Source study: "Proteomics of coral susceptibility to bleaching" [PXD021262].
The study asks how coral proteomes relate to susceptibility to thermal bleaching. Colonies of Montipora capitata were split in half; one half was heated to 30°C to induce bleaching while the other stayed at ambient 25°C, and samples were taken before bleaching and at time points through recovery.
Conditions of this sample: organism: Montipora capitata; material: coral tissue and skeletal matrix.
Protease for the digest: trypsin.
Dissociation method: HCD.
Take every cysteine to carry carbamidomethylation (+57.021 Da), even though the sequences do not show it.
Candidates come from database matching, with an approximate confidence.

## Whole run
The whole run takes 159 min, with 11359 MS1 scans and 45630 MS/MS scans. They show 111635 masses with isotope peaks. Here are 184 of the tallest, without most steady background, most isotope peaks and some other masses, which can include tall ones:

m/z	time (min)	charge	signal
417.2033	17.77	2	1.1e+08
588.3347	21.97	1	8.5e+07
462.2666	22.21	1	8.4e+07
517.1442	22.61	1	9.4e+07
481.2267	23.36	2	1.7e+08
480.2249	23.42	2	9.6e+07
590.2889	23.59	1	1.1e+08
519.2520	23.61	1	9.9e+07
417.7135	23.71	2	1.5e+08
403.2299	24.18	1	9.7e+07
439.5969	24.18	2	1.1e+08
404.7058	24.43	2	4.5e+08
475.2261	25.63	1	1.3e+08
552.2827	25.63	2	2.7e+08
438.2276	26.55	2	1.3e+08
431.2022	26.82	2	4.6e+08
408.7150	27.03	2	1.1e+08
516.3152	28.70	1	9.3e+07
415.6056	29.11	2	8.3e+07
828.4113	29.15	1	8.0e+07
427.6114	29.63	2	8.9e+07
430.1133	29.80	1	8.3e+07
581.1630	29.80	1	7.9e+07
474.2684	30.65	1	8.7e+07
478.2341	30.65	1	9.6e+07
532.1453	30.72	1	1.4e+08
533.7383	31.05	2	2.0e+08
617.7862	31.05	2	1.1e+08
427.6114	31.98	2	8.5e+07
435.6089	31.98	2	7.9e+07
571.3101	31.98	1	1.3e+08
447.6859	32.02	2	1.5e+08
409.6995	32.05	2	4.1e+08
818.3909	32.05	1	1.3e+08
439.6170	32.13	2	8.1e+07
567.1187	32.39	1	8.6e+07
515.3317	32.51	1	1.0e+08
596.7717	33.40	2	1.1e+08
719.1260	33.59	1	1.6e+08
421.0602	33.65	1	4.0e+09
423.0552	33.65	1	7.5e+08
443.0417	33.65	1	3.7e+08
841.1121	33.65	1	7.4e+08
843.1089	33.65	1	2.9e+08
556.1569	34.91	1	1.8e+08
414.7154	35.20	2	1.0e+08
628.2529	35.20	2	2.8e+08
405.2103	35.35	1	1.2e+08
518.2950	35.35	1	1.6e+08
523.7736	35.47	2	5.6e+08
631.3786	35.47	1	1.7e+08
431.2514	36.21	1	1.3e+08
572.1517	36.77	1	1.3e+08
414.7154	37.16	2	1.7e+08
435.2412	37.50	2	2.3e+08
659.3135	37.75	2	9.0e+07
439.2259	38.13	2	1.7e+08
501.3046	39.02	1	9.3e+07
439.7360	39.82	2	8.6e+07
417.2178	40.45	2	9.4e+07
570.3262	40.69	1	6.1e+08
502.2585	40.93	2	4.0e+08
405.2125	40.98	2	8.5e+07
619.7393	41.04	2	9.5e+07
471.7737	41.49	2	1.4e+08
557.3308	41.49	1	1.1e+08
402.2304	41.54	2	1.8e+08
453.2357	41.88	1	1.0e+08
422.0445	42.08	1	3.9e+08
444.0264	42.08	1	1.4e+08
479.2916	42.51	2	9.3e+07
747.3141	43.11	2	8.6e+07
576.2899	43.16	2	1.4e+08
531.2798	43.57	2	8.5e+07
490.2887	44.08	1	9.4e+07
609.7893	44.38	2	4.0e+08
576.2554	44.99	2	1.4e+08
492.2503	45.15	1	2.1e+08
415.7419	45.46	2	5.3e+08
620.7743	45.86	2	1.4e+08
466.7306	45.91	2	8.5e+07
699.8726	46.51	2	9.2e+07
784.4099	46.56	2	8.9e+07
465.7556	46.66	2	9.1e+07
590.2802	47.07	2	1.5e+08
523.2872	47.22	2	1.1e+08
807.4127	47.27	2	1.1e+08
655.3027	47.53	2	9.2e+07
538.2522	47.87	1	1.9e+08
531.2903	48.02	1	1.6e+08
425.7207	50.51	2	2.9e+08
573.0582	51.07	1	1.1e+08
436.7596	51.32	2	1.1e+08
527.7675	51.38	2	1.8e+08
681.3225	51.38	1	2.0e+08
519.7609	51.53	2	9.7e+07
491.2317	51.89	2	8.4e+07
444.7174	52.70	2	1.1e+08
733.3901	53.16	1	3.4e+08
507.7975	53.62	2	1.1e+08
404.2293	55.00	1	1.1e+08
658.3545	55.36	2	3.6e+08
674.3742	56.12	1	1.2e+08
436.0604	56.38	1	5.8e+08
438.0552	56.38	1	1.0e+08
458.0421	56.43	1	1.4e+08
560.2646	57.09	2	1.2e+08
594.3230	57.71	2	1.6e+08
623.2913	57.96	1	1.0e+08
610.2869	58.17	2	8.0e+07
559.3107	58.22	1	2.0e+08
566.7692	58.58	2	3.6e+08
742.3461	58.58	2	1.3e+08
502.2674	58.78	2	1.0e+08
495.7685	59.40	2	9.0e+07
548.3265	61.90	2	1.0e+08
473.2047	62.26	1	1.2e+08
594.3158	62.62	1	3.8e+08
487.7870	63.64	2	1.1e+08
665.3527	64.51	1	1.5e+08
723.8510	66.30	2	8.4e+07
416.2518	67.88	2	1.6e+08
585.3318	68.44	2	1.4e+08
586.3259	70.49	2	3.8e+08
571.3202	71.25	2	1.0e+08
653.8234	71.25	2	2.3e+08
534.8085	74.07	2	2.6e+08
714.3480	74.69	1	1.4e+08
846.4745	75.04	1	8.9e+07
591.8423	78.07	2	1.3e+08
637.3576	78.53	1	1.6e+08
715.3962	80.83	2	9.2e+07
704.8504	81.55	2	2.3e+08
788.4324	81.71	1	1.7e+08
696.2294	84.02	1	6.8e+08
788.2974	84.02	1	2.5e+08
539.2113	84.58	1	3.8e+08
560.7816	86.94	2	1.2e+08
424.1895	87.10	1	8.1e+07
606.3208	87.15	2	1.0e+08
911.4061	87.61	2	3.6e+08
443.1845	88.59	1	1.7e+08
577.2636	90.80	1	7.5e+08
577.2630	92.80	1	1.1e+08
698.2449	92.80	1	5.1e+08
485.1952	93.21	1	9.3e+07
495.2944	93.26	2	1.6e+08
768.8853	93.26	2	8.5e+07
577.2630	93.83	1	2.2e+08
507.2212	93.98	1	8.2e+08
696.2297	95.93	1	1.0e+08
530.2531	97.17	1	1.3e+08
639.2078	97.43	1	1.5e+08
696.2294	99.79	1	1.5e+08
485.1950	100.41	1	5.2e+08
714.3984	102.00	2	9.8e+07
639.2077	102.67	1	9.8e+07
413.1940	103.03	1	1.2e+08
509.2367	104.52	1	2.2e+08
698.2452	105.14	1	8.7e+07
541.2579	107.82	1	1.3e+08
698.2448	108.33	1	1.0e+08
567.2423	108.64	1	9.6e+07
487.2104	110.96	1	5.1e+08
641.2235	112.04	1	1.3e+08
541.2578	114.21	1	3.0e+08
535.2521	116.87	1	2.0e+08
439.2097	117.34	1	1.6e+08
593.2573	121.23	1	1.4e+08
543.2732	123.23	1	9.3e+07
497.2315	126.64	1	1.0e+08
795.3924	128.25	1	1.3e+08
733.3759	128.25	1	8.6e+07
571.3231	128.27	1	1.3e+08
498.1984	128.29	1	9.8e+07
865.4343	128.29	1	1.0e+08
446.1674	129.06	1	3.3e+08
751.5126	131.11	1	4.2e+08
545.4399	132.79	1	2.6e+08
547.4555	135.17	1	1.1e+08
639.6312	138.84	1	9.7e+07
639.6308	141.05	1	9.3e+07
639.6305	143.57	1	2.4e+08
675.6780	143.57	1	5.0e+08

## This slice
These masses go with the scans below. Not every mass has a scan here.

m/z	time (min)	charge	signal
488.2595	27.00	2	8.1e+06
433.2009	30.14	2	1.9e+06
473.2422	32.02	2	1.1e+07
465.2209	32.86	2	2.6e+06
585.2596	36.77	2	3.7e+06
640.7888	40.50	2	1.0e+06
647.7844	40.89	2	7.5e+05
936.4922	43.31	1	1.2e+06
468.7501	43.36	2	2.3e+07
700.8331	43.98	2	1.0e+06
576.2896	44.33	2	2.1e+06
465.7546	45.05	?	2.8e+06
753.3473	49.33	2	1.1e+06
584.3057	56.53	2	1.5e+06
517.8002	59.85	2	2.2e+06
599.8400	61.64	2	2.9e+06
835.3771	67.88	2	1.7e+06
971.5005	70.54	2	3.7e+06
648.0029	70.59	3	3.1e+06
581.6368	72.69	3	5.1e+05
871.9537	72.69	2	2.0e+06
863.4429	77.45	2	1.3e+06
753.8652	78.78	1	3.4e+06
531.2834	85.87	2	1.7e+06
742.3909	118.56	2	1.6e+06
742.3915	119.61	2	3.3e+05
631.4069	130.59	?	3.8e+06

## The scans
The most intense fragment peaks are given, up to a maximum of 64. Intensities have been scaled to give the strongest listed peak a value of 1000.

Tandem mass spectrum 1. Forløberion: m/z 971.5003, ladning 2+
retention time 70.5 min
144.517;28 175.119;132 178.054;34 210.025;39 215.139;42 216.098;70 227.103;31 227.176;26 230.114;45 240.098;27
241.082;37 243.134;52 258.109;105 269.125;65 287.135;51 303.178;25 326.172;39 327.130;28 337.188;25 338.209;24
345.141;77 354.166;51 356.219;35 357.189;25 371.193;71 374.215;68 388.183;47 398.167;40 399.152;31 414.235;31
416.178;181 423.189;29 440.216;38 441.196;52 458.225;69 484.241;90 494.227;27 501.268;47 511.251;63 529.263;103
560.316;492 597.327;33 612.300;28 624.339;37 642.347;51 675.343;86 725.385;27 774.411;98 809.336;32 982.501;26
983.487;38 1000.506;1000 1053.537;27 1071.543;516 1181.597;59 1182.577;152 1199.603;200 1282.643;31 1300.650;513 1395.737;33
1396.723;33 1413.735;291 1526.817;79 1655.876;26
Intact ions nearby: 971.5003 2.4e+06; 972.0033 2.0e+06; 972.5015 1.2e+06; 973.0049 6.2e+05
Suggested sequence: ASQEILAQAPEVDSVTQR
Estimated probability: 90%
Could also be: none found
What each peak is: 175.119 -> y1; 269.125 -> b3-H2O; 287.135 -> b3; 303.178 -> y2; 326.172 -> int(PEV); 327.130 -> int(SQE-H2O); 338.209 -> int(EIL-H2O); 345.141 -> int(SQE); 356.219 -> int(EIL); 371.193 -> int(QEI); 388.183 -> a4; 398.167 -> b4-H2O; 399.152 -> b4-NH3; 416.178 -> b4; 441.196 -> int(PEVD); 458.225 -> int(SQEI); 501.268 -> a5; 511.251 -> b5-H2O; 529.263 -> b5; 624.339 -> b6-H2O; 642.347 -> b6; 1282.643 -> y12-H2O; 1300.650 -> y12; 1413.735 -> y13; 1526.817 -> y14; 1655.876 -> y15

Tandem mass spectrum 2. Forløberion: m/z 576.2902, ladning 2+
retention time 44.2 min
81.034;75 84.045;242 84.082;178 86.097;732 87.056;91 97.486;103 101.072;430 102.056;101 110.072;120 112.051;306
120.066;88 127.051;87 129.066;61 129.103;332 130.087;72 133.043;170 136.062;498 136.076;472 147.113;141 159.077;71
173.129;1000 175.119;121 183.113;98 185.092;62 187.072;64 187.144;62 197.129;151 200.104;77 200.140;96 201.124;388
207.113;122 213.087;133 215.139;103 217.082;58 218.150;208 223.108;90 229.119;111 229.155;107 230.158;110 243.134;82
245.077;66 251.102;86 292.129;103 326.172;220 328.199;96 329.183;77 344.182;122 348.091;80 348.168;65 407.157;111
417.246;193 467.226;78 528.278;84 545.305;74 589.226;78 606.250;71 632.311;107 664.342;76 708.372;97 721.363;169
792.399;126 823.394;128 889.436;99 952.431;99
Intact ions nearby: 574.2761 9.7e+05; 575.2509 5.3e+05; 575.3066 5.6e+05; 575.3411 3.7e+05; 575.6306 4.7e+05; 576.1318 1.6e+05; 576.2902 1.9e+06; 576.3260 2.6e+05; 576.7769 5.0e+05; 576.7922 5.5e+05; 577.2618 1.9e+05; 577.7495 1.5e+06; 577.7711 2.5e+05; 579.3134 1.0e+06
Suggested sequence: SLQDYQAQAK
Estimated probability: 99%
Could also be: none found
What each peak is: 84.045 -> Imm-Q-NH3; 84.082 -> Imm-K-NH3; 86.097 -> Imm-L/I; 101.072 -> Imm-Q; 129.103 -> y1-H2O; 130.087 -> y1-NH3; 136.076 -> Imm-Y; 147.113 -> y1; 173.129 -> a2; 183.113 -> b2-H2O; 200.140 -> y2-H2O; 201.124 -> b2; 218.150 -> y2; 328.199 -> y3-H2O; 329.183 -> b3; 407.157 -> int(QDY); 417.246 -> y4; 467.226 -> y8-H2O²⁺; 528.278 -> y5-NH3; 545.305 -> y5; 708.372 -> y6; 823.394 -> y7

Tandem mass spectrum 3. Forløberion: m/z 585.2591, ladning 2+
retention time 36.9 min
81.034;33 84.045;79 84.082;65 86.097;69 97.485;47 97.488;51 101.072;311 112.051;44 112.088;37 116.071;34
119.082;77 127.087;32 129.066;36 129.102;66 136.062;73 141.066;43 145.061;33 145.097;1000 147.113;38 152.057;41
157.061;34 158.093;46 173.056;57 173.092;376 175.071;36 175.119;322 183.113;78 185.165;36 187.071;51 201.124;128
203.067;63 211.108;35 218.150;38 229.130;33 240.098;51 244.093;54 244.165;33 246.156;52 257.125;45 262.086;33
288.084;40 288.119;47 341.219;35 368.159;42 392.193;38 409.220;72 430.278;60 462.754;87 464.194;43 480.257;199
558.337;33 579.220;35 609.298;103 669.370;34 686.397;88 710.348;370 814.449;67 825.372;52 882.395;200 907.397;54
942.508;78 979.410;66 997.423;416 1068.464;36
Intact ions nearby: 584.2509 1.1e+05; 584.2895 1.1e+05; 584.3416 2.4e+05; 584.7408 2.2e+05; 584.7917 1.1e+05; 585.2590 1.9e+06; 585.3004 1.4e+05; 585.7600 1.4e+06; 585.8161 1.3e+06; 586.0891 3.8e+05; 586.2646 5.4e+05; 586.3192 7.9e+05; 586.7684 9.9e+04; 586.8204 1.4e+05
Suggested sequence: TADGDTEAYAR
Estimated probability: 99%
Could also be: none found
What each peak is: 84.045 -> Imm-E-H2O; 112.088 -> Imm-R-NH3; 145.061 -> int(DG-CO); 145.097 -> a2; 158.093 -> y1-NH3; 173.056 -> int(DG); 173.092 -> b2; 175.119 -> y1; 187.071 -> int(AD); 229.130 -> y2-NH3; 244.093 -> int(ADG); 246.156 -> y2; 288.084 -> int(DGD); 288.119 -> b3; 392.193 -> y3-NH3; 409.220 -> y3; 480.257 -> y4; 609.298 -> y5; 710.348 -> y6; 825.372 -> y7; 882.395 -> y8; 979.410 -> y9-H2O; 997.423 -> y9; 1068.464 -> y10

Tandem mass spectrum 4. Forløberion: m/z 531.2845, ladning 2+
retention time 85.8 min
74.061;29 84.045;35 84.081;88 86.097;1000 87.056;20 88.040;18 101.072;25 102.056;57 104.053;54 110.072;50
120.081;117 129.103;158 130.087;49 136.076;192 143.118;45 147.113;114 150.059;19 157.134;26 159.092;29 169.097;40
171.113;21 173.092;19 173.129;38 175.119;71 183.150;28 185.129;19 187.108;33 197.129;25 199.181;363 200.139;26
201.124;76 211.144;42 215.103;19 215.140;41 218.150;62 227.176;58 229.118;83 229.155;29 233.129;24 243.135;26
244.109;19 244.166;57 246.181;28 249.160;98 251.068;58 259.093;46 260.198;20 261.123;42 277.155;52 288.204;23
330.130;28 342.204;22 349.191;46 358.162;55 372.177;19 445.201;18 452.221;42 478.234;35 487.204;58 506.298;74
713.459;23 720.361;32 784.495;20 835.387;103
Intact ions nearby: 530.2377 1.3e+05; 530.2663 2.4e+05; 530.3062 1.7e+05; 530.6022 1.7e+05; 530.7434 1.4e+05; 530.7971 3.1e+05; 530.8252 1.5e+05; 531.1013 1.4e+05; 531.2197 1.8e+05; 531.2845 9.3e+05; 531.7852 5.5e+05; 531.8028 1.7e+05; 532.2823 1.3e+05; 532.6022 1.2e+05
Suggested sequence: LIDLEEMAK
Estimated probability: 99%
Could also be: none found
What each peak is: 84.045 -> Imm-E-H2O; 84.081 -> Imm-K-NH3; 86.097 -> Imm-L/I; 88.040 -> Imm-D; 102.056 -> Imm-E; 104.053 -> Imm-M; 129.103 -> y1-H2O; 130.087 -> y1-NH3; 147.113 -> y1; 199.181 -> a2; 200.139 -> y2-H2O; 201.124 -> y2-NH3; 215.140 -> int(LE-CO); 218.150 -> y2; 227.176 -> b2; 229.118 -> int(ID); 243.135 -> int(LE); 259.093 -> int(EE); 342.204 -> b3; 349.191 -> y3; 358.162 -> int(DLE); 372.177 -> int(LEE); 478.234 -> y4; 487.204 -> int(DLEE); 720.361 -> y6; 835.387 -> y7

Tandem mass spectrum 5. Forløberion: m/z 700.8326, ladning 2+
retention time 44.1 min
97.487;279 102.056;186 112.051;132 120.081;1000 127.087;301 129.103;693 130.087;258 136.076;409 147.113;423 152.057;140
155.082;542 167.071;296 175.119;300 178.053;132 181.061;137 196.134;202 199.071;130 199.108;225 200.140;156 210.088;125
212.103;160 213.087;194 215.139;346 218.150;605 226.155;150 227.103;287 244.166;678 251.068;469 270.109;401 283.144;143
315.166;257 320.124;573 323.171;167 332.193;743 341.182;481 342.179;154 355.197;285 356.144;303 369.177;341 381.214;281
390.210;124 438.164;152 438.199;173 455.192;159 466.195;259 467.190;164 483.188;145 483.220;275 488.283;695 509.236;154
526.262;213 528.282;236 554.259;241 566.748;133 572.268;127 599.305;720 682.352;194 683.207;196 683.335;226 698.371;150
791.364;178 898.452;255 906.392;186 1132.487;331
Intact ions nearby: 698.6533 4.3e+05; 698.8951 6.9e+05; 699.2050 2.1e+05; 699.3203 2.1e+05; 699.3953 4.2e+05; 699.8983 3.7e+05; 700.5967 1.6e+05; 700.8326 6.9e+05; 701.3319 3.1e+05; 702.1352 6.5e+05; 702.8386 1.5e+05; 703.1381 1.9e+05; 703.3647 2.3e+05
Suggested sequence: GPLPEDTANDNTR picked at isotope +1
Estimated probability: 80%
Could also be: none found
What each peak is: 102.056 -> Imm-E; 127.087 -> a2; 155.082 -> b2; 175.119 -> y1; 390.210 -> y3; 566.748 -> y10²⁺; 791.364 -> y7; 906.392 -> y8; 1132.487 -> y10

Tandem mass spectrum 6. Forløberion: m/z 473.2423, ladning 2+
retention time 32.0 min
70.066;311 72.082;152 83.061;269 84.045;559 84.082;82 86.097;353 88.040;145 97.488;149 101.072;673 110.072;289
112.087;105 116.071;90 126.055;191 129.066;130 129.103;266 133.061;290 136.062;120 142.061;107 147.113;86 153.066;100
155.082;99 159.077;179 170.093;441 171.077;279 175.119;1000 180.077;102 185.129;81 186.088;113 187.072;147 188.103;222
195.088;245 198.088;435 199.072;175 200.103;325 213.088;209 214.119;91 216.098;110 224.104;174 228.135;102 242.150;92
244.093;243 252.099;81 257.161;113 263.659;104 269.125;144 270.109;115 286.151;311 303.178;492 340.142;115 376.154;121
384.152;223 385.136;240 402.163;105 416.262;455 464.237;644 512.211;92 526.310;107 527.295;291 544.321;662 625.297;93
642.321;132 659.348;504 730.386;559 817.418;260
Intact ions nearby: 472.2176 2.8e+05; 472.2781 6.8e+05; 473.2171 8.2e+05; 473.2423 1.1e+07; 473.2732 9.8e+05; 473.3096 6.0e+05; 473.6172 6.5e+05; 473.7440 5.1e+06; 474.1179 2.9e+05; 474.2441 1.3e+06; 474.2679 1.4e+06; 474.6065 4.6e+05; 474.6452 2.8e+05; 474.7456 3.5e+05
Suggested sequence: QSADQLQR
Estimated probability: 99%
Could also be: none found
What each peak is: 84.045 -> Imm-Q-NH3; 86.097 -> Imm-L/I; 88.040 -> Imm-D; 101.072 -> a1; 112.087 -> Imm-R-NH3; 159.077 -> int(SA); 175.119 -> y1; 187.072 -> int(AD); 188.103 -> a2; 198.088 -> b2-H2O; 199.072 -> b2-NH3; 216.098 -> b2; 242.150 -> int(QL); 244.093 -> int(DQ); 269.125 -> b3-H2O; 270.109 -> b3-NH3; 286.151 -> y2-NH3; 303.178 -> y2; 384.152 -> b4-H2O; 385.136 -> b4-NH3; 402.163 -> b4; 416.262 -> y3; 464.237 -> prec-H2O²⁺; 512.211 -> b5-H2O; 526.310 -> y4-H2O; 527.295 -> y4-NH3; 544.321 -> y4; 625.297 -> b6-H2O; 642.321 -> y5-NH3; 659.348 -> y5; 730.386 -> y6; 817.418 -> y7

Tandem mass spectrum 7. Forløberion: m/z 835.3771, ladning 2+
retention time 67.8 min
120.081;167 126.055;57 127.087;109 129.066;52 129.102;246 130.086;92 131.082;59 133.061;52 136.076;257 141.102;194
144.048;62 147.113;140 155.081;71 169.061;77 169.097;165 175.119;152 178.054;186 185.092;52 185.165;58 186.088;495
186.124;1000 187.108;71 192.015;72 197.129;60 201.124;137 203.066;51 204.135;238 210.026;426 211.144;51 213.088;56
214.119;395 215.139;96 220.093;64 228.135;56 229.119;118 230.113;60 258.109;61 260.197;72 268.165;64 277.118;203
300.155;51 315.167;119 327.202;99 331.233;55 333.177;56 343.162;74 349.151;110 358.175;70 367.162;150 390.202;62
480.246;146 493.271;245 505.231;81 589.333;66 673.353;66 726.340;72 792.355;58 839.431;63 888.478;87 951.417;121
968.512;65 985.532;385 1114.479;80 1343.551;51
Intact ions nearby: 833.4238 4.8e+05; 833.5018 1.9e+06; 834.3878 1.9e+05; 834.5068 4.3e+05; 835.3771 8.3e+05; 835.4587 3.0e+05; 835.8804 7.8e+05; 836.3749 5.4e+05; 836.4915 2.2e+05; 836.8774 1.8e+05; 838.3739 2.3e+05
Suggested sequence: NVLDNYDNNQFEGK
Estimated probability: 99%
Could also be: none found
What each peak is: 120.081 -> Imm-F; 129.102 -> y1-H2O; 130.086 -> y1-NH3; 136.076 -> Imm-Y; 147.113 -> y1; 186.124 -> a2; 187.108 -> y2-NH3; 204.135 -> y2; 214.119 -> b2; 315.167 -> y3-H2O; 327.202 -> b3; 333.177 -> y3; 343.162 -> int(LDN); 480.246 -> y4; 951.417 -> y8; 1114.479 -> y9; 1343.551 -> y11

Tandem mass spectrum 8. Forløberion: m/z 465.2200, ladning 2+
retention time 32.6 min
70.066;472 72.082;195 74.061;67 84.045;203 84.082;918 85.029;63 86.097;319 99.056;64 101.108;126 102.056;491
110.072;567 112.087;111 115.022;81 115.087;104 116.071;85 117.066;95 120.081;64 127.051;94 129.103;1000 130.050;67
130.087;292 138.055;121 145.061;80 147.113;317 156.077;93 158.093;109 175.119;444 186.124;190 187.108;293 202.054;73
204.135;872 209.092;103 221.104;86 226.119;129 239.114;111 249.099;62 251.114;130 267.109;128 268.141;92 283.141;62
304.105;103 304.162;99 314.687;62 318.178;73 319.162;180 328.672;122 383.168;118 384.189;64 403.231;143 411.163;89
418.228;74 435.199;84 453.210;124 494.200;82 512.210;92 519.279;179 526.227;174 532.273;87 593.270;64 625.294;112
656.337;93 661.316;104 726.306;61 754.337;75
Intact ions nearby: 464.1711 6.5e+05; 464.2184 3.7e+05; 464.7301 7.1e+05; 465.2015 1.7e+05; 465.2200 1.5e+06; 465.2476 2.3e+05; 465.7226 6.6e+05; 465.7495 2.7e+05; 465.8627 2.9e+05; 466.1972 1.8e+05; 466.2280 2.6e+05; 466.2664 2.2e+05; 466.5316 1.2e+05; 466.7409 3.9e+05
Suggested sequence: GSEHTVDGK
Estimated probability: 99%
Could also be: none found
What each peak is: 72.082 -> Imm-V; 74.061 -> Imm-T; 84.045 -> Imm-E-H2O; 84.082 -> Imm-K-NH3; 101.108 -> Imm-K; 102.056 -> Imm-E; 110.072 -> Imm-H; 117.066 -> a2; 127.051 -> b2-H2O; 129.103 -> y1-H2O; 130.087 -> y1-NH3; 145.061 -> b2; 147.113 -> y1; 186.124 -> y2-H2O; 187.108 -> y2-NH3; 204.135 -> y2; 319.162 -> y3; 328.672 -> y6²⁺; 383.168 -> a4; 384.189 -> y7-H2O²⁺; 411.163 -> b4; 418.228 -> y4; 453.210 -> int(HTVD); 494.200 -> b5-H2O; 512.210 -> b5; 519.279 -> y5; 593.270 -> b6-H2O; 656.337 -> y6; 726.306 -> b7

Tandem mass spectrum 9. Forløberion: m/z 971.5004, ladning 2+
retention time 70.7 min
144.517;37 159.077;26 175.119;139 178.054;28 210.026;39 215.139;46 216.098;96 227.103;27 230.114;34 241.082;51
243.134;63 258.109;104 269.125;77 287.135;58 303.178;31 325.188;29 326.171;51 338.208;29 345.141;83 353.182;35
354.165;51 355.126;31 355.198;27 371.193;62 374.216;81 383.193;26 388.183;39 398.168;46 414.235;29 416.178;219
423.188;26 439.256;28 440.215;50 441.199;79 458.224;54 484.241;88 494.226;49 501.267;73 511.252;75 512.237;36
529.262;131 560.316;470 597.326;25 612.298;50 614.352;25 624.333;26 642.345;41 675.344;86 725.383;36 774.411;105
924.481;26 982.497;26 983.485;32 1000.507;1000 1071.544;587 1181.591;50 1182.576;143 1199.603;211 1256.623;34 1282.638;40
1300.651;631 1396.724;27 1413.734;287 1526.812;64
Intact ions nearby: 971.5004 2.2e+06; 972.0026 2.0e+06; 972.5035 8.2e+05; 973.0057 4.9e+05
The same precursor as scan 1 and at about the same time. Recurring here: that scan's b4, b5, b6, y1, y2, y12, y13 and y14.
Suggested sequence: ASQEILAQAPEVDSVTQR
Estimated probability: 90%
Could also be: none found
What each peak is: 159.077 -> b2; 175.119 -> y1; 269.125 -> b3-H2O; 287.135 -> b3; 303.178 -> y2; 326.171 -> int(PEV); 345.141 -> int(SQE); 353.182 -> int(QEI-H2O); 371.193 -> int(QEI); 388.183 -> a4; 398.168 -> b4-H2O; 416.178 -> b4; 441.199 -> int(PEVD); 458.224 -> int(SQEI); 501.267 -> a5; 511.252 -> b5-H2O; 512.237 -> b5-NH3; 529.262 -> b5; 614.352 -> a6; 624.333 -> b6-H2O; 642.345 -> b6; 1282.638 -> y12-H2O; 1300.651 -> y12; 1413.734 -> y13; 1526.812 -> y14

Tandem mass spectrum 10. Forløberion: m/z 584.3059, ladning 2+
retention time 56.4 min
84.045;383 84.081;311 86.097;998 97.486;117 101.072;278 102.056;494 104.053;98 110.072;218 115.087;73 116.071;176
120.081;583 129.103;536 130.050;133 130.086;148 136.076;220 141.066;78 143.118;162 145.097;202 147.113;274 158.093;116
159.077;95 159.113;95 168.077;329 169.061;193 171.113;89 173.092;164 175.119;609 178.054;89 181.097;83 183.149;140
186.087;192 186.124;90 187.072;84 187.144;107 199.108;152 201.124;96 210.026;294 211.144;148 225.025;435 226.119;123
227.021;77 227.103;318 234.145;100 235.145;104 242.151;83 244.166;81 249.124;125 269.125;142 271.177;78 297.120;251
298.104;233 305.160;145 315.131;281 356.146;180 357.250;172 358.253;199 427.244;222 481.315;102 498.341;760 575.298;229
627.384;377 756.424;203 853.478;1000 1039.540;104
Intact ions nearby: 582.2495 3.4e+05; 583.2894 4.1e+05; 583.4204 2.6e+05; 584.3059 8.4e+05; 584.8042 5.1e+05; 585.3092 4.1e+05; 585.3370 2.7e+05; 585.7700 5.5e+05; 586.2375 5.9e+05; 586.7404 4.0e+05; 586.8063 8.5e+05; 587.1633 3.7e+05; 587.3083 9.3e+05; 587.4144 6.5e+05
Suggested sequence: QGEPEEPIIR
Estimated probability: 99%
Could also be: none found
What each peak is: 84.045 -> Imm-E-H2O; 86.097 -> Imm-L/I; 101.072 -> a1; 102.056 -> Imm-E; 158.093 -> a2; 159.077 -> int(GE-CO); 168.077 -> b2-H2O; 169.061 -> b2-NH3; 175.119 -> y1; 183.149 -> int(PI-CO); 186.087 -> b2; 187.072 -> int(GE); 199.108 -> int(EP-CO); 211.144 -> int(PI); 227.103 -> int(EP); 271.177 -> y2-NH3; 297.120 -> b3-H2O; 298.104 -> b3-NH3; 315.131 -> b3; 356.146 -> int(EPE); 427.244 -> y7²⁺; 481.315 -> y4-NH3; 498.341 -> y4; 575.298 -> prec-H2O²⁺; 627.384 -> y5; 756.424 -> y6; 853.478 -> y7; 1039.540 -> y9

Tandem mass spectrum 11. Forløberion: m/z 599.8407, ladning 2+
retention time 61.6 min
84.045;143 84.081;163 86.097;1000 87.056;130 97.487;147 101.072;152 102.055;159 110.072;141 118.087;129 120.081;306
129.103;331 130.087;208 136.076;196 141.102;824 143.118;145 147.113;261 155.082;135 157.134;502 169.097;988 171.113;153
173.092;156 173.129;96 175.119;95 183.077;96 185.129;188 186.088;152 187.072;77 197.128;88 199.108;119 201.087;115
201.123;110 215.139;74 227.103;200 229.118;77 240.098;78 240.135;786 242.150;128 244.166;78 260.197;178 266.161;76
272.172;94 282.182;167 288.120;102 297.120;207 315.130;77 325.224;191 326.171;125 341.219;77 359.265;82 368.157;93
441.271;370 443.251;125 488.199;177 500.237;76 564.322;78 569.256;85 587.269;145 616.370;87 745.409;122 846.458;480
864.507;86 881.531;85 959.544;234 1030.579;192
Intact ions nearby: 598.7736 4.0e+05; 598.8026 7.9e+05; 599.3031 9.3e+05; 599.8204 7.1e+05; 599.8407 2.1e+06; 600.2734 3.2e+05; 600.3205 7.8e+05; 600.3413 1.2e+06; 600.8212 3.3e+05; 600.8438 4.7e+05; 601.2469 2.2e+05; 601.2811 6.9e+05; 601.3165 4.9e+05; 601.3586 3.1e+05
Suggested sequence: APAITEEQVIK
Estimated probability: 99%
Could also be: none found
What each peak is: 84.045 -> Imm-E-H2O; 84.081 -> Imm-K-NH3; 86.097 -> Imm-L/I; 101.072 -> Imm-Q; 102.055 -> Imm-E; 129.103 -> y1-H2O; 130.087 -> y1-NH3; 141.102 -> a2; 147.113 -> y1; 157.134 -> int(AI-CO); 169.097 -> b2; 185.129 -> int(AI); 197.128 -> int(IT-H2O); 215.139 -> int(IT); 240.135 -> b3; 260.197 -> y2; 282.182 -> int(PAI); 341.219 -> int(QVI); 359.265 -> y3; 488.199 -> int(TEEQ); 564.322 -> y10²⁺; 616.370 -> y5; 745.409 -> y6; 846.458 -> y7; 959.544 -> y8; 1030.579 -> y9

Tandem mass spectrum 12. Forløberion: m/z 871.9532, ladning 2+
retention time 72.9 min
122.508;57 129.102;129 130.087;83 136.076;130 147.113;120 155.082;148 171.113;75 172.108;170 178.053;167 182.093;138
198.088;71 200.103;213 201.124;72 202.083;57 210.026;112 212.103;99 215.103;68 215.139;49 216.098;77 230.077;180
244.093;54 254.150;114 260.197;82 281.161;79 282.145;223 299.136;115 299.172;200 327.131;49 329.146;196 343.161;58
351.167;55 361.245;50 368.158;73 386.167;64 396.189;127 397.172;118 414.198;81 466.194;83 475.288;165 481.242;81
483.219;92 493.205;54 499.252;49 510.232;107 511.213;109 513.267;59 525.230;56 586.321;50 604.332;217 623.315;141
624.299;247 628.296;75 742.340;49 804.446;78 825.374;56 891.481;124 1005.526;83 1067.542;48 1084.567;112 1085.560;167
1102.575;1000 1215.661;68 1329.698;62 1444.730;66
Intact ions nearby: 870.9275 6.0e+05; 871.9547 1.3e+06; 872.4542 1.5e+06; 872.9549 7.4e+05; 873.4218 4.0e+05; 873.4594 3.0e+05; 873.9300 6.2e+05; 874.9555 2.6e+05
Suggested sequence: QAVDNLPNSSIENTLK
Estimated probability: 99%
Could also be: none found
What each peak is: 129.102 -> y1-H2O; 130.087 -> y1-NH3; 147.113 -> y1; 171.113 -> int(AV); 172.108 -> a2; 182.093 -> b2-H2O; 198.088 -> int(NT-H2O); 200.103 -> b2; 201.124 -> int(SI); 202.083 -> int(NS); 212.103 -> int(PN); 215.103 -> int(VD); 215.139 -> int(TL); 216.098 -> int(NT); 230.077 -> int(DN); 244.093 -> int(EN); 260.197 -> y2; 281.161 -> b3-H2O; 282.145 -> b3-NH3; 299.136 -> int(PNS); 299.172 -> b3; 329.146 -> int(VDN); 343.161 -> int(DNL); 361.245 -> y3; 386.167 -> int(PNSS); 396.189 -> b4-H2O; 397.172 -> b4-NH3; 414.198 -> b4; 475.288 -> y4; 499.252 -> int(PNSSI); 510.232 -> b5-H2O; 511.213 -> b5-NH3; 586.321 -> y5-H2O; 604.332 -> y5; 623.315 -> b6-H2O; 624.299 -> b6-NH3; 628.296 -> int(PNSSIE); 804.446 -> y7; 891.481 -> y8; 1005.526 -> y9; 1084.567 -> y10-H2O; 1102.575 -> y10; 1215.661 -> y11; 1329.698 -> y12; 1444.730 -> y13

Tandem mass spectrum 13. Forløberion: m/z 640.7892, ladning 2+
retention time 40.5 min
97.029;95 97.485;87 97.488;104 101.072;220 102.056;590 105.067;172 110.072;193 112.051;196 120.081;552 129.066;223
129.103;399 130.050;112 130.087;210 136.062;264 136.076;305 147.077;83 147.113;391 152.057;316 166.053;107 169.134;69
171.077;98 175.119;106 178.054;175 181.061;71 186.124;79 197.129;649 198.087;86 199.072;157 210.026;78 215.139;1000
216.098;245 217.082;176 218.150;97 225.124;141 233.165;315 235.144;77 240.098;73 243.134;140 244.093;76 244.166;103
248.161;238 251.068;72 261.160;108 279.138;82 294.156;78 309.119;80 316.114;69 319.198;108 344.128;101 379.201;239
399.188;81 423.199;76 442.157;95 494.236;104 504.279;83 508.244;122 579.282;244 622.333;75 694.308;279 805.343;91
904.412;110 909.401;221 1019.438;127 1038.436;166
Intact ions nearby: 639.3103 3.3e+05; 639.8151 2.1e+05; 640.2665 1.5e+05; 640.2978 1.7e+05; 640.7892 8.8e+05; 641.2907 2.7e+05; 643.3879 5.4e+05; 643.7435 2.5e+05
Suggested sequence: EIESQDAEMTK
Estimated probability: 99%
Could also be: none found
What each peak is: 101.072 -> Imm-Q; 102.056 -> a1; 129.103 -> y1-H2O; 130.087 -> y1-NH3; 147.113 -> y1; 215.139 -> a2; 225.124 -> b2-H2O; 243.134 -> b2; 248.161 -> y2; 316.114 -> int(DAE); 379.201 -> y3; 508.244 -> y4; 579.282 -> y5; 694.308 -> y6; 805.343 -> y7-NH3; 909.401 -> y8; 1038.436 -> y9

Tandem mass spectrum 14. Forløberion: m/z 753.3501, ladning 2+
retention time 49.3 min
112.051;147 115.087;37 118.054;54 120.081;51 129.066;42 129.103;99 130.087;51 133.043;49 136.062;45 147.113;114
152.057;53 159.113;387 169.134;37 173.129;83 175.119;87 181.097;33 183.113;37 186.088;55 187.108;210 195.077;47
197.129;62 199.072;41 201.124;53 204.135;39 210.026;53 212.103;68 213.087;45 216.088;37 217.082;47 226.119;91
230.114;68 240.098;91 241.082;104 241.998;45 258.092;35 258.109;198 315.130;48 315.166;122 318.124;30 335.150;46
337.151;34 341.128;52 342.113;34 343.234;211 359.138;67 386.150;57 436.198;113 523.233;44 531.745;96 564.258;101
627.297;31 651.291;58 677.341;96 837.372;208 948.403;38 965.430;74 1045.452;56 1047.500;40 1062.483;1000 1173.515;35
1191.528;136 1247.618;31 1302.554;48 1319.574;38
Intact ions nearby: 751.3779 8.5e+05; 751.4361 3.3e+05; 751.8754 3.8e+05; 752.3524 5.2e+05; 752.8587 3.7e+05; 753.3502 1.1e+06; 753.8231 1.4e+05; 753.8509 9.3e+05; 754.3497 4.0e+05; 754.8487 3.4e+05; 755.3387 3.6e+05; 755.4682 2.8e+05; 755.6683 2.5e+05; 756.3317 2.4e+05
Suggested sequence: SVQEPQCLQTCR
Estimated probability: 99%
Could also be: none found
What each peak is: 133.043 -> Imm-C(cam); 159.113 -> a2; 175.119 -> y1; 187.108 -> b2; 212.103 -> int(QT-H2O); 226.119 -> int(PQ); 230.114 -> int(QT); 240.098 -> int(QE-H2O); 258.109 -> int(QE); 315.166 -> b3; 318.124 -> y2-NH3; 335.150 -> y2; 386.150 -> int(PQC); 436.198 -> y3; 523.233 -> y8-NH3²⁺; 531.745 -> y8²⁺; 564.258 -> y4; 627.297 -> int(PQCLQ); 651.291 -> y10-H2O²⁺; 677.341 -> y5; 837.372 -> y6; 948.403 -> y7-NH3; 965.430 -> y7; 1045.452 -> y8-NH3; 1062.483 -> y8; 1173.515 -> y9-H2O; 1191.528 -> y9; 1302.554 -> y10-NH3; 1319.574 -> y10

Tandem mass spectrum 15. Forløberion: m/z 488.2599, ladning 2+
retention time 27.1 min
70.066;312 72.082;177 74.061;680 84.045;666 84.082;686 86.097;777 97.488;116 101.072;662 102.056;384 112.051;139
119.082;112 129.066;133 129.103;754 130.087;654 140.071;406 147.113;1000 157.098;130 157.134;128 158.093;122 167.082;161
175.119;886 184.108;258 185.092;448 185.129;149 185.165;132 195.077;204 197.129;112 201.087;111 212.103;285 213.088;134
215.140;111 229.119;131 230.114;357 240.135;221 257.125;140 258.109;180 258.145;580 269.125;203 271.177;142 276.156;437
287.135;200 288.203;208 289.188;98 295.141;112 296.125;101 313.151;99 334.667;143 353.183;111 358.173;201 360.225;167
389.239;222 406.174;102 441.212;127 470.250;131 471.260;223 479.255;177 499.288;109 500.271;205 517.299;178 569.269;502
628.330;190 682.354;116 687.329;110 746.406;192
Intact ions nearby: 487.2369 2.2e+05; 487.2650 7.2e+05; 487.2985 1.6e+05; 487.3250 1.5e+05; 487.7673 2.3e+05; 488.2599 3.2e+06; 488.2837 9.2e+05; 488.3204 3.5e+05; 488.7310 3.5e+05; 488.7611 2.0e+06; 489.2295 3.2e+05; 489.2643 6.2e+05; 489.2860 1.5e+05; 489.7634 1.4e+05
Suggested sequence: QTTQQIEK
Estimated probability: 99%
Could also be: none found
What each peak is: 74.061 -> Imm-T; 84.045 -> Imm-E-H2O; 84.082 -> Imm-K-NH3; 86.097 -> Imm-L/I; 101.072 -> a1; 102.056 -> Imm-E; 129.103 -> y1-H2O; 130.087 -> y1-NH3; 147.113 -> y1; 212.103 -> b2-H2O; 213.088 -> b2-NH3; 230.114 -> b2; 257.125 -> int(QQ); 258.145 -> y2-H2O; 276.156 -> y2; 313.151 -> b3-H2O; 358.173 -> int(TQQ); 389.239 -> y3; 441.212 -> b4-H2O; 471.260 -> int(TQQI); 479.255 -> prec-H2O²⁺; 499.288 -> y4-H2O; 500.271 -> y4-NH3; 517.299 -> y4; 569.269 -> b5-H2O; 628.330 -> y5-NH3; 682.354 -> b6-H2O; 746.406 -> y6

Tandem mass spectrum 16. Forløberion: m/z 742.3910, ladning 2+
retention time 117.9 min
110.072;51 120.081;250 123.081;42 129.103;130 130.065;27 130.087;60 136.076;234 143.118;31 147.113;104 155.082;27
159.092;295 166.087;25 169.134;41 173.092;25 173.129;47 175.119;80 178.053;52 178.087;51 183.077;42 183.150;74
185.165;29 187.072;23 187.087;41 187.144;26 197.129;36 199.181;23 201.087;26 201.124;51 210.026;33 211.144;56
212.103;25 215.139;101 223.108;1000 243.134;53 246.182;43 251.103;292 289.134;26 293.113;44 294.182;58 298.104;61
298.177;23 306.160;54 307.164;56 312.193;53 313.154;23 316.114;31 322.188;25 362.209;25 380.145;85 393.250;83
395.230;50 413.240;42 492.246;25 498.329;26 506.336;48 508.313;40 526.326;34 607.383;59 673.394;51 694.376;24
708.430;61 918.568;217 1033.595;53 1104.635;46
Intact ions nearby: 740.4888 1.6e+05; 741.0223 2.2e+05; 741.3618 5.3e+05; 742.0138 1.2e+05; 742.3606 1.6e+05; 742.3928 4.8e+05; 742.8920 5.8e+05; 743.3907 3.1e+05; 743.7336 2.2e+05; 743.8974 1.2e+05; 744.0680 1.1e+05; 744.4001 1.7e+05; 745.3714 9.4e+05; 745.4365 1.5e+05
Suggested sequence: SYEADPLTTLFVK
Estimated probability: 99%
Could also be: none found
What each peak is: 120.081 -> Imm-F; 129.103 -> y1-H2O; 130.087 -> y1-NH3; 136.076 -> Imm-Y; 147.113 -> y1; 173.092 -> int(EA-CO); 183.077 -> int(EA-H2O); 183.150 -> int(PL-CO); 187.072 -> int(AD); 187.144 -> int(LT-CO); 197.129 -> int(LT-H2O); 201.087 -> int(EA); 211.144 -> int(PL); 215.139 -> int(LT); 223.108 -> a2; 246.182 -> y2; 251.103 -> b2; 293.113 -> int(YE); 294.182 -> int(PLT-H2O); 298.104 -> int(EAD-H2O); 312.193 -> int(PLT); 316.114 -> int(EAD); 362.209 -> int(TLF); 380.145 -> b3; 393.250 -> y3; 413.240 -> int(PLTT); 506.336 -> y4; 526.326 -> int(PLTTL); 607.383 -> y5; 673.394 -> int(PLTTLF); 708.430 -> y6; 918.568 -> y8; 1033.595 -> y9; 1104.635 -> y10

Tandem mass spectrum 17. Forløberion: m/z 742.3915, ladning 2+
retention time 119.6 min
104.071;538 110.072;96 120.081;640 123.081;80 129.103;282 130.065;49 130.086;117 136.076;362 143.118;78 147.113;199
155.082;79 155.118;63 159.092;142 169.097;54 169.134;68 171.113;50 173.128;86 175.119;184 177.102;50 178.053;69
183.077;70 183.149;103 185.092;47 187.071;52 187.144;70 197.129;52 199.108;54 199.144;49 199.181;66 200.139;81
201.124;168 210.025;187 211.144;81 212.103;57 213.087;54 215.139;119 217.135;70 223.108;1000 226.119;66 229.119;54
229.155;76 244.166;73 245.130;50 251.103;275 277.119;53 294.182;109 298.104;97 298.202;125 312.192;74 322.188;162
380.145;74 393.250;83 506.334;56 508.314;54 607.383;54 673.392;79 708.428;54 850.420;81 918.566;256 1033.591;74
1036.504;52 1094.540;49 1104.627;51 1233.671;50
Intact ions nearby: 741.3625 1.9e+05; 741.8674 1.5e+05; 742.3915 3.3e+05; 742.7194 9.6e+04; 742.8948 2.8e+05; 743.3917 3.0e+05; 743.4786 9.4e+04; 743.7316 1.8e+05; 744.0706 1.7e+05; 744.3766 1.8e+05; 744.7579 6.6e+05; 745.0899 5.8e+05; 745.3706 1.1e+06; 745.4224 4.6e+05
Same precursor as scan 16, but 2 min later. The peaks in common include that scan's y1, y3, y4, y5, y6, y8, y9 and y10.
Suggested sequence: SYEADPLTTLFVK
Estimated probability: 99%
Could also be: none found
What each peak is: 120.081 -> Imm-F; 129.103 -> y1-H2O; 130.086 -> y1-NH3; 136.076 -> Imm-Y; 147.113 -> y1; 183.149 -> int(PL-CO); 185.092 -> int(DP-CO); 187.071 -> int(AD); 187.144 -> int(LT-CO); 197.129 -> int(LT-H2O); 211.144 -> int(PL); 213.087 -> int(DP); 215.139 -> int(LT); 223.108 -> a2; 229.155 -> y2-NH3; 251.103 -> b2; 294.182 -> int(PLT-H2O); 312.192 -> int(PLT); 380.145 -> b3; 393.250 -> y3; 506.334 -> y4; 607.383 -> y5; 673.392 -> int(PLTTLF); 708.428 -> y6; 918.566 -> y8; 1033.591 -> y9; 1104.627 -> y10; 1233.671 -> y11

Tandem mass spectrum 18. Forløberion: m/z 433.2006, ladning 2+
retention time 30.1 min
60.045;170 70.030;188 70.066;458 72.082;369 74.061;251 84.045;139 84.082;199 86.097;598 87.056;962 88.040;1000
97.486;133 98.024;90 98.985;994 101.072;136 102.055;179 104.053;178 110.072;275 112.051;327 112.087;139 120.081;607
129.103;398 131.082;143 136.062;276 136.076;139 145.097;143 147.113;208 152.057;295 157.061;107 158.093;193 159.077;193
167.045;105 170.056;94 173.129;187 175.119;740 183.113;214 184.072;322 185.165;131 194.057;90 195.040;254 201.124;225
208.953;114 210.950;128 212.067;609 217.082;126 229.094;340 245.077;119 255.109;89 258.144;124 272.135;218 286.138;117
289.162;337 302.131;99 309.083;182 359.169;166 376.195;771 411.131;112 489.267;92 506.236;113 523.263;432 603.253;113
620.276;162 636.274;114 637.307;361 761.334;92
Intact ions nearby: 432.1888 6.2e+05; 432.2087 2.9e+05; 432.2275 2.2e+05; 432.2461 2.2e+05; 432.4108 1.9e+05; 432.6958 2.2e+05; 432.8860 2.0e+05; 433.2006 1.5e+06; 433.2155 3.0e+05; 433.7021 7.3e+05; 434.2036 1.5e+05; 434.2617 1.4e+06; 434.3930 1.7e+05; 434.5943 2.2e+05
Suggested sequence: NNNFSNR
Estimated probability: 98%
Could also be: none found
What each peak is: 60.045 -> Imm-S; 87.056 -> a1; 112.087 -> Imm-R-NH3; 120.081 -> Imm-F; 158.093 -> y1-NH3; 175.119 -> y1; 212.067 -> b2-NH3; 229.094 -> b2; 272.135 -> y2-NH3; 289.162 -> y2; 359.169 -> y3-NH3; 376.195 -> y3; 506.236 -> y4-NH3; 523.263 -> y4; 620.276 -> y5-NH3; 637.307 -> y5

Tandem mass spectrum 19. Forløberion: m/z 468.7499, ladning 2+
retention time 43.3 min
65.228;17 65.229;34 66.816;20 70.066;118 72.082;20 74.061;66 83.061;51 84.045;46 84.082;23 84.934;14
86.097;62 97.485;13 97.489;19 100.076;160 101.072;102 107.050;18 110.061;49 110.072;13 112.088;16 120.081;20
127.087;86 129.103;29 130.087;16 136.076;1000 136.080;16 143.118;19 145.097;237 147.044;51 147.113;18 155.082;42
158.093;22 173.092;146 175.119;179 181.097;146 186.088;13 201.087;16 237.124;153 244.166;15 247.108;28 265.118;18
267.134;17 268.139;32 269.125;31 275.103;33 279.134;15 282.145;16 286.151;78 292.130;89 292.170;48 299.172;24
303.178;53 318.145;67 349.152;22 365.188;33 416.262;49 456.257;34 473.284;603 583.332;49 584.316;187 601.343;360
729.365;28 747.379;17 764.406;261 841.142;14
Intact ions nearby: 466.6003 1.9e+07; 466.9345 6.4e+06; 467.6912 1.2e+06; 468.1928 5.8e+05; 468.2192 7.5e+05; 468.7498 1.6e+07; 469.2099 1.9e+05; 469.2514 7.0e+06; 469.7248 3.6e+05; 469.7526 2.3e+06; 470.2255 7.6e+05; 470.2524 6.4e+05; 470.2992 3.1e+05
Suggested sequence: ATYQGLQR
Estimated probability: 99%
Could also be: none found
What each peak is: 74.061 -> Imm-T; 84.045 -> Imm-Q-NH3; 86.097 -> Imm-L/I; 101.072 -> Imm-Q; 112.088 -> Imm-R-NH3; 136.076 -> Imm-Y; 145.097 -> a2; 155.082 -> b2-H2O; 158.093 -> y1-NH3; 173.092 -> b2; 175.119 -> y1; 186.088 -> int(QG); 237.124 -> int(TY-CO); 247.108 -> int(TY-H2O); 265.118 -> int(TY); 286.151 -> y2-NH3; 292.130 -> int(YQ); 299.172 -> int(QGL); 303.178 -> y2; 318.145 -> b3-H2O; 349.152 -> int(YQG); 416.262 -> y3; 456.257 -> y4-NH3; 473.284 -> y4; 584.316 -> y5-NH3; 601.343 -> y5; 747.379 -> y6-NH3; 764.406 -> y6

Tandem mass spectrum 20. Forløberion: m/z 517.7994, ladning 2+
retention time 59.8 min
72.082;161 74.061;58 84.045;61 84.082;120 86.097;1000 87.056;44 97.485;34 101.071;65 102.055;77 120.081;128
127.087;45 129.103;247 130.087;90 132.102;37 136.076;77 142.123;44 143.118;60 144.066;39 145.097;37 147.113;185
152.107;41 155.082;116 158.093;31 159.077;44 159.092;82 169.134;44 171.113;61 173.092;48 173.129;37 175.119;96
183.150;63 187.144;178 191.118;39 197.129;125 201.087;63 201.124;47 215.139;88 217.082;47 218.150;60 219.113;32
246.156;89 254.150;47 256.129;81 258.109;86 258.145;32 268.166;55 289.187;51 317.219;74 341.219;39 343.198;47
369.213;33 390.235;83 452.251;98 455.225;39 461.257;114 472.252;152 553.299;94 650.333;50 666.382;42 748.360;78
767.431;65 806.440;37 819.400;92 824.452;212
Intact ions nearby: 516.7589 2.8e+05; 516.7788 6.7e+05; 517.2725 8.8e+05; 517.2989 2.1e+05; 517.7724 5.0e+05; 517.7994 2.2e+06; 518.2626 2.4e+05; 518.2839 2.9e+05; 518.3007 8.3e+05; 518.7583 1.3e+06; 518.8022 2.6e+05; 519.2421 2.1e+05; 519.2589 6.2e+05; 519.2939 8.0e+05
Suggested sequence: LPGTIYTAAK
Estimated probability: 99%
Could also be: none found
What each peak is: 74.061 -> Imm-T; 84.082 -> Imm-K-NH3; 86.097 -> Imm-L/I; 127.087 -> int(PG-CO); 129.103 -> y1-H2O; 130.087 -> y1-NH3; 136.076 -> Imm-Y; 145.097 -> int(TA-CO); 147.113 -> y1; 155.082 -> int(PG); 159.077 -> int(GT); 173.092 -> int(TA); 183.150 -> a2; 187.144 -> int(TI-CO); 197.129 -> int(TI-H2O); 201.124 -> y2-NH3; 215.139 -> int(TI); 218.150 -> y2; 256.129 -> int(PGT); 268.166 -> b3; 289.187 -> y3; 341.219 -> a4; 369.213 -> b4; 390.235 -> y4; 452.251 -> y9-H2O²⁺; 461.257 -> y9²⁺; 553.299 -> y5; 666.382 -> y6; 767.431 -> y7; 806.440 -> y8-H2O; 824.452 -> y8

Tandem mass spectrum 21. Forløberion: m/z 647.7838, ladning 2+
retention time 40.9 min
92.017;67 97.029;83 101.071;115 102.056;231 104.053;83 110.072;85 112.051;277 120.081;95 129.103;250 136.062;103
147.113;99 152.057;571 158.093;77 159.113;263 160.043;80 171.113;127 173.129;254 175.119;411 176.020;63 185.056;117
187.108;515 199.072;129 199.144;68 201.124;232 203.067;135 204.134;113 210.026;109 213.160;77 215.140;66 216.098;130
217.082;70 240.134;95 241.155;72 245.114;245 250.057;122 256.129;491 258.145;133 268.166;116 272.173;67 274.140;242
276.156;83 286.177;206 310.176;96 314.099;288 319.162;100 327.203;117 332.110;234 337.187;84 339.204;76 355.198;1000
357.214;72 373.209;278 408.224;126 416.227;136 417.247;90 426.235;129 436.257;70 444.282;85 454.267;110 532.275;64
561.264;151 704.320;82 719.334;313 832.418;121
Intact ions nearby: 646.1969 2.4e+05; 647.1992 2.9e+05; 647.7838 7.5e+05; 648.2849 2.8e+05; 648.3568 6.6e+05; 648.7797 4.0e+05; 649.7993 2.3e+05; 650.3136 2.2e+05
Suggested sequence: DSEMLASGGQDGK
Estimated probability: 99%
Could also be: none found
What each peak is: 101.071 -> Imm-Q; 102.056 -> Imm-E; 104.053 -> Imm-M; 129.103 -> y1-H2O; 147.113 -> y1; 185.056 -> b2-H2O; 187.108 -> y2-NH3; 203.067 -> b2; 204.134 -> y2; 216.098 -> int(ASG); 314.099 -> b3-H2O; 319.162 -> y3; 332.110 -> b3; 561.264 -> y6; 719.334 -> y8; 832.418 -> y9

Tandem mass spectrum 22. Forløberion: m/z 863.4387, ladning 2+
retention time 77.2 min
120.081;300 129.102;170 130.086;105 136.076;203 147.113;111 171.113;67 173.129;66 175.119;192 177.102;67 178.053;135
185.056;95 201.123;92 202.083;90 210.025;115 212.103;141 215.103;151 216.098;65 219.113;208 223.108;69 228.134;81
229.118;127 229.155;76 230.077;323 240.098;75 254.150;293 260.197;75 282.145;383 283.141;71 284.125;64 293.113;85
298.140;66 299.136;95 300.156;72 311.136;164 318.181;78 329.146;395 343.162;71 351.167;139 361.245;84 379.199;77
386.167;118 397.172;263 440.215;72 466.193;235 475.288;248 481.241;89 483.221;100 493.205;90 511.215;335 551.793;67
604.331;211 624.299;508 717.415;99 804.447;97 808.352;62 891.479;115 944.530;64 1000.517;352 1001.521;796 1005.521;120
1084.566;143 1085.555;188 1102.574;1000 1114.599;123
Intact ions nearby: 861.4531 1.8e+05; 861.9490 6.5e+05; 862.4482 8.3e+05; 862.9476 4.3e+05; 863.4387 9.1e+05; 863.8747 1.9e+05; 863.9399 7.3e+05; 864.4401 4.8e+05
Against scan 12, the neutral mass is about 17.03 Da lighter. Recurring here: scan 12's y2, y3, y4, y5, y7, y8, y9 and y10. Moved by the same mass: that scan's b3 to 282.145, b4 to 397.172.
Suggested sequence: (pyro)-QAVDNLPNSSIENTLK
Estimated probability: 99%
Could also be: none found
What each peak is: 129.102 -> y1-H2O; 130.086 -> y1-NH3; 147.113 -> y1; 171.113 -> int(AV); 173.129 -> int(SI-CO); 201.123 -> int(SI); 202.083 -> int(NS); 212.103 -> int(PN); 215.103 -> int(VD); 216.098 -> int(NT); 228.134 -> int(NL); 230.077 -> int(DN); 254.150 -> a3; 260.197 -> y2; 282.145 -> b3; 299.136 -> int(PNS); 329.146 -> int(VDN); 343.162 -> int(DNL); 361.245 -> y3; 386.167 -> int(PNSS); 397.172 -> b4; 440.215 -> int(DNLP); 475.288 -> y4; 483.221 -> a5; 493.205 -> b5-H2O; 511.215 -> b5; 551.793 -> y10²⁺; 604.331 -> y5; 624.299 -> b6; 717.415 -> y6; 804.447 -> y7; 891.479 -> y8; 1005.521 -> y9; 1084.566 -> y10-H2O; 1085.555 -> y10-NH3; 1102.574 -> y10

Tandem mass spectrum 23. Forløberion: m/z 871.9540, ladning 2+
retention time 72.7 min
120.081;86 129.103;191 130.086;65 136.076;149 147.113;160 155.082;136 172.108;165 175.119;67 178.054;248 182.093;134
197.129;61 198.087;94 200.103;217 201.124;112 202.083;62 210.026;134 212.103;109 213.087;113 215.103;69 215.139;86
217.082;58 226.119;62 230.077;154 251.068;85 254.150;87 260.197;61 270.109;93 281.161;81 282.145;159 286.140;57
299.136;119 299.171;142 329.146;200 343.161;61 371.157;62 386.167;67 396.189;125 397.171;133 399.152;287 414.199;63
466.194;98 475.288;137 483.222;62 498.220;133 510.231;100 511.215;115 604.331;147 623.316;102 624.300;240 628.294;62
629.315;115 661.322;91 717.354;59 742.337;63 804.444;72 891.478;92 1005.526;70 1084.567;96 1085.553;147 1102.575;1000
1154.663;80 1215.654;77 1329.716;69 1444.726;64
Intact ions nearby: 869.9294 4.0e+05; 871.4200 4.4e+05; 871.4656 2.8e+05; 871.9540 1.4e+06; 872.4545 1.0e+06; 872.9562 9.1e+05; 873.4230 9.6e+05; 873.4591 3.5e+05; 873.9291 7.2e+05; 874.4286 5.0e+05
The same precursor as scan 12 and at about the same time. Shared peaks include scan 12's y4, y5, y7, y8, y9, y10, y11 and y13.
Suggested sequence: QAVDNLPNSSIENTLK
Estimated probability: 99%
Could also be: none found
What each peak is: 129.103 -> y1-H2O; 130.086 -> y1-NH3; 147.113 -> y1; 172.108 -> a2; 182.093 -> b2-H2O; 197.129 -> int(TL-H2O); 200.103 -> b2; 201.124 -> int(SI); 202.083 -> int(NS); 212.103 -> int(PN); 215.103 -> int(VD); 215.139 -> int(TL); 230.077 -> int(DN); 260.197 -> y2; 281.161 -> b3-H2O; 282.145 -> b3-NH3; 286.140 -> int(AVD); 299.136 -> int(PNS); 299.171 -> b3; 329.146 -> int(VDN); 343.161 -> int(DNL); 386.167 -> int(PNSS); 396.189 -> b4-H2O; 397.171 -> b4-NH3; 414.199 -> b4; 475.288 -> y4; 510.231 -> b5-H2O; 511.215 -> b5-NH3; 604.331 -> y5; 623.316 -> b6-H2O; 624.300 -> b6-NH3; 628.294 -> int(PNSSIE); 804.444 -> y7; 891.478 -> y8; 1005.526 -> y9; 1084.567 -> y10-H2O; 1085.553 -> y10-NH3; 1102.575 -> y10; 1215.654 -> y11; 1444.726 -> y13

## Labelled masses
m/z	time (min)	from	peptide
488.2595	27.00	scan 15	QTTQQIEK
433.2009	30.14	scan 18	NNNFSNR
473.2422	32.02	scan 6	QSADQLQR
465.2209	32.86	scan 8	GSEHTVDGK
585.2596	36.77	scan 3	TADGDTEAYAR
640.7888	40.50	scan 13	EIESQDAEMTK
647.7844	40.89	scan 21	DSEMLASGGQDGK
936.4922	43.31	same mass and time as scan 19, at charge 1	ATYQGLQR
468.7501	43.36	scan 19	ATYQGLQR
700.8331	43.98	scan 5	GPLPEDTANDNTR picked at isotope +1 (uncertain)
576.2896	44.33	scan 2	SLQDYQAQAK
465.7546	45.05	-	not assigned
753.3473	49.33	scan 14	SVQEPQCLQTCR
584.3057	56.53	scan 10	QGEPEEPIIR
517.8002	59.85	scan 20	LPGTIYTAAK
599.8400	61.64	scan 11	APAITEEQVIK
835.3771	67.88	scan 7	NVLDNYDNNQFEGK
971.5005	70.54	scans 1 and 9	ASQEILAQAPEVDSVTQR
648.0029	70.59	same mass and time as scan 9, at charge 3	ASQEILAQAPEVDSVTQR
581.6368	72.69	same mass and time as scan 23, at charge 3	QAVDNLPNSSIENTLK
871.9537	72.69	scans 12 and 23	QAVDNLPNSSIENTLK
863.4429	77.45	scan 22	(pyro)-QAVDNLPNSSIENTLK
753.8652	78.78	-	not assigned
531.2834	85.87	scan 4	LIDLEEMAK
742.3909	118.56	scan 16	SYEADPLTTLFVK
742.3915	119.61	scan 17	SYEADPLTTLFVK
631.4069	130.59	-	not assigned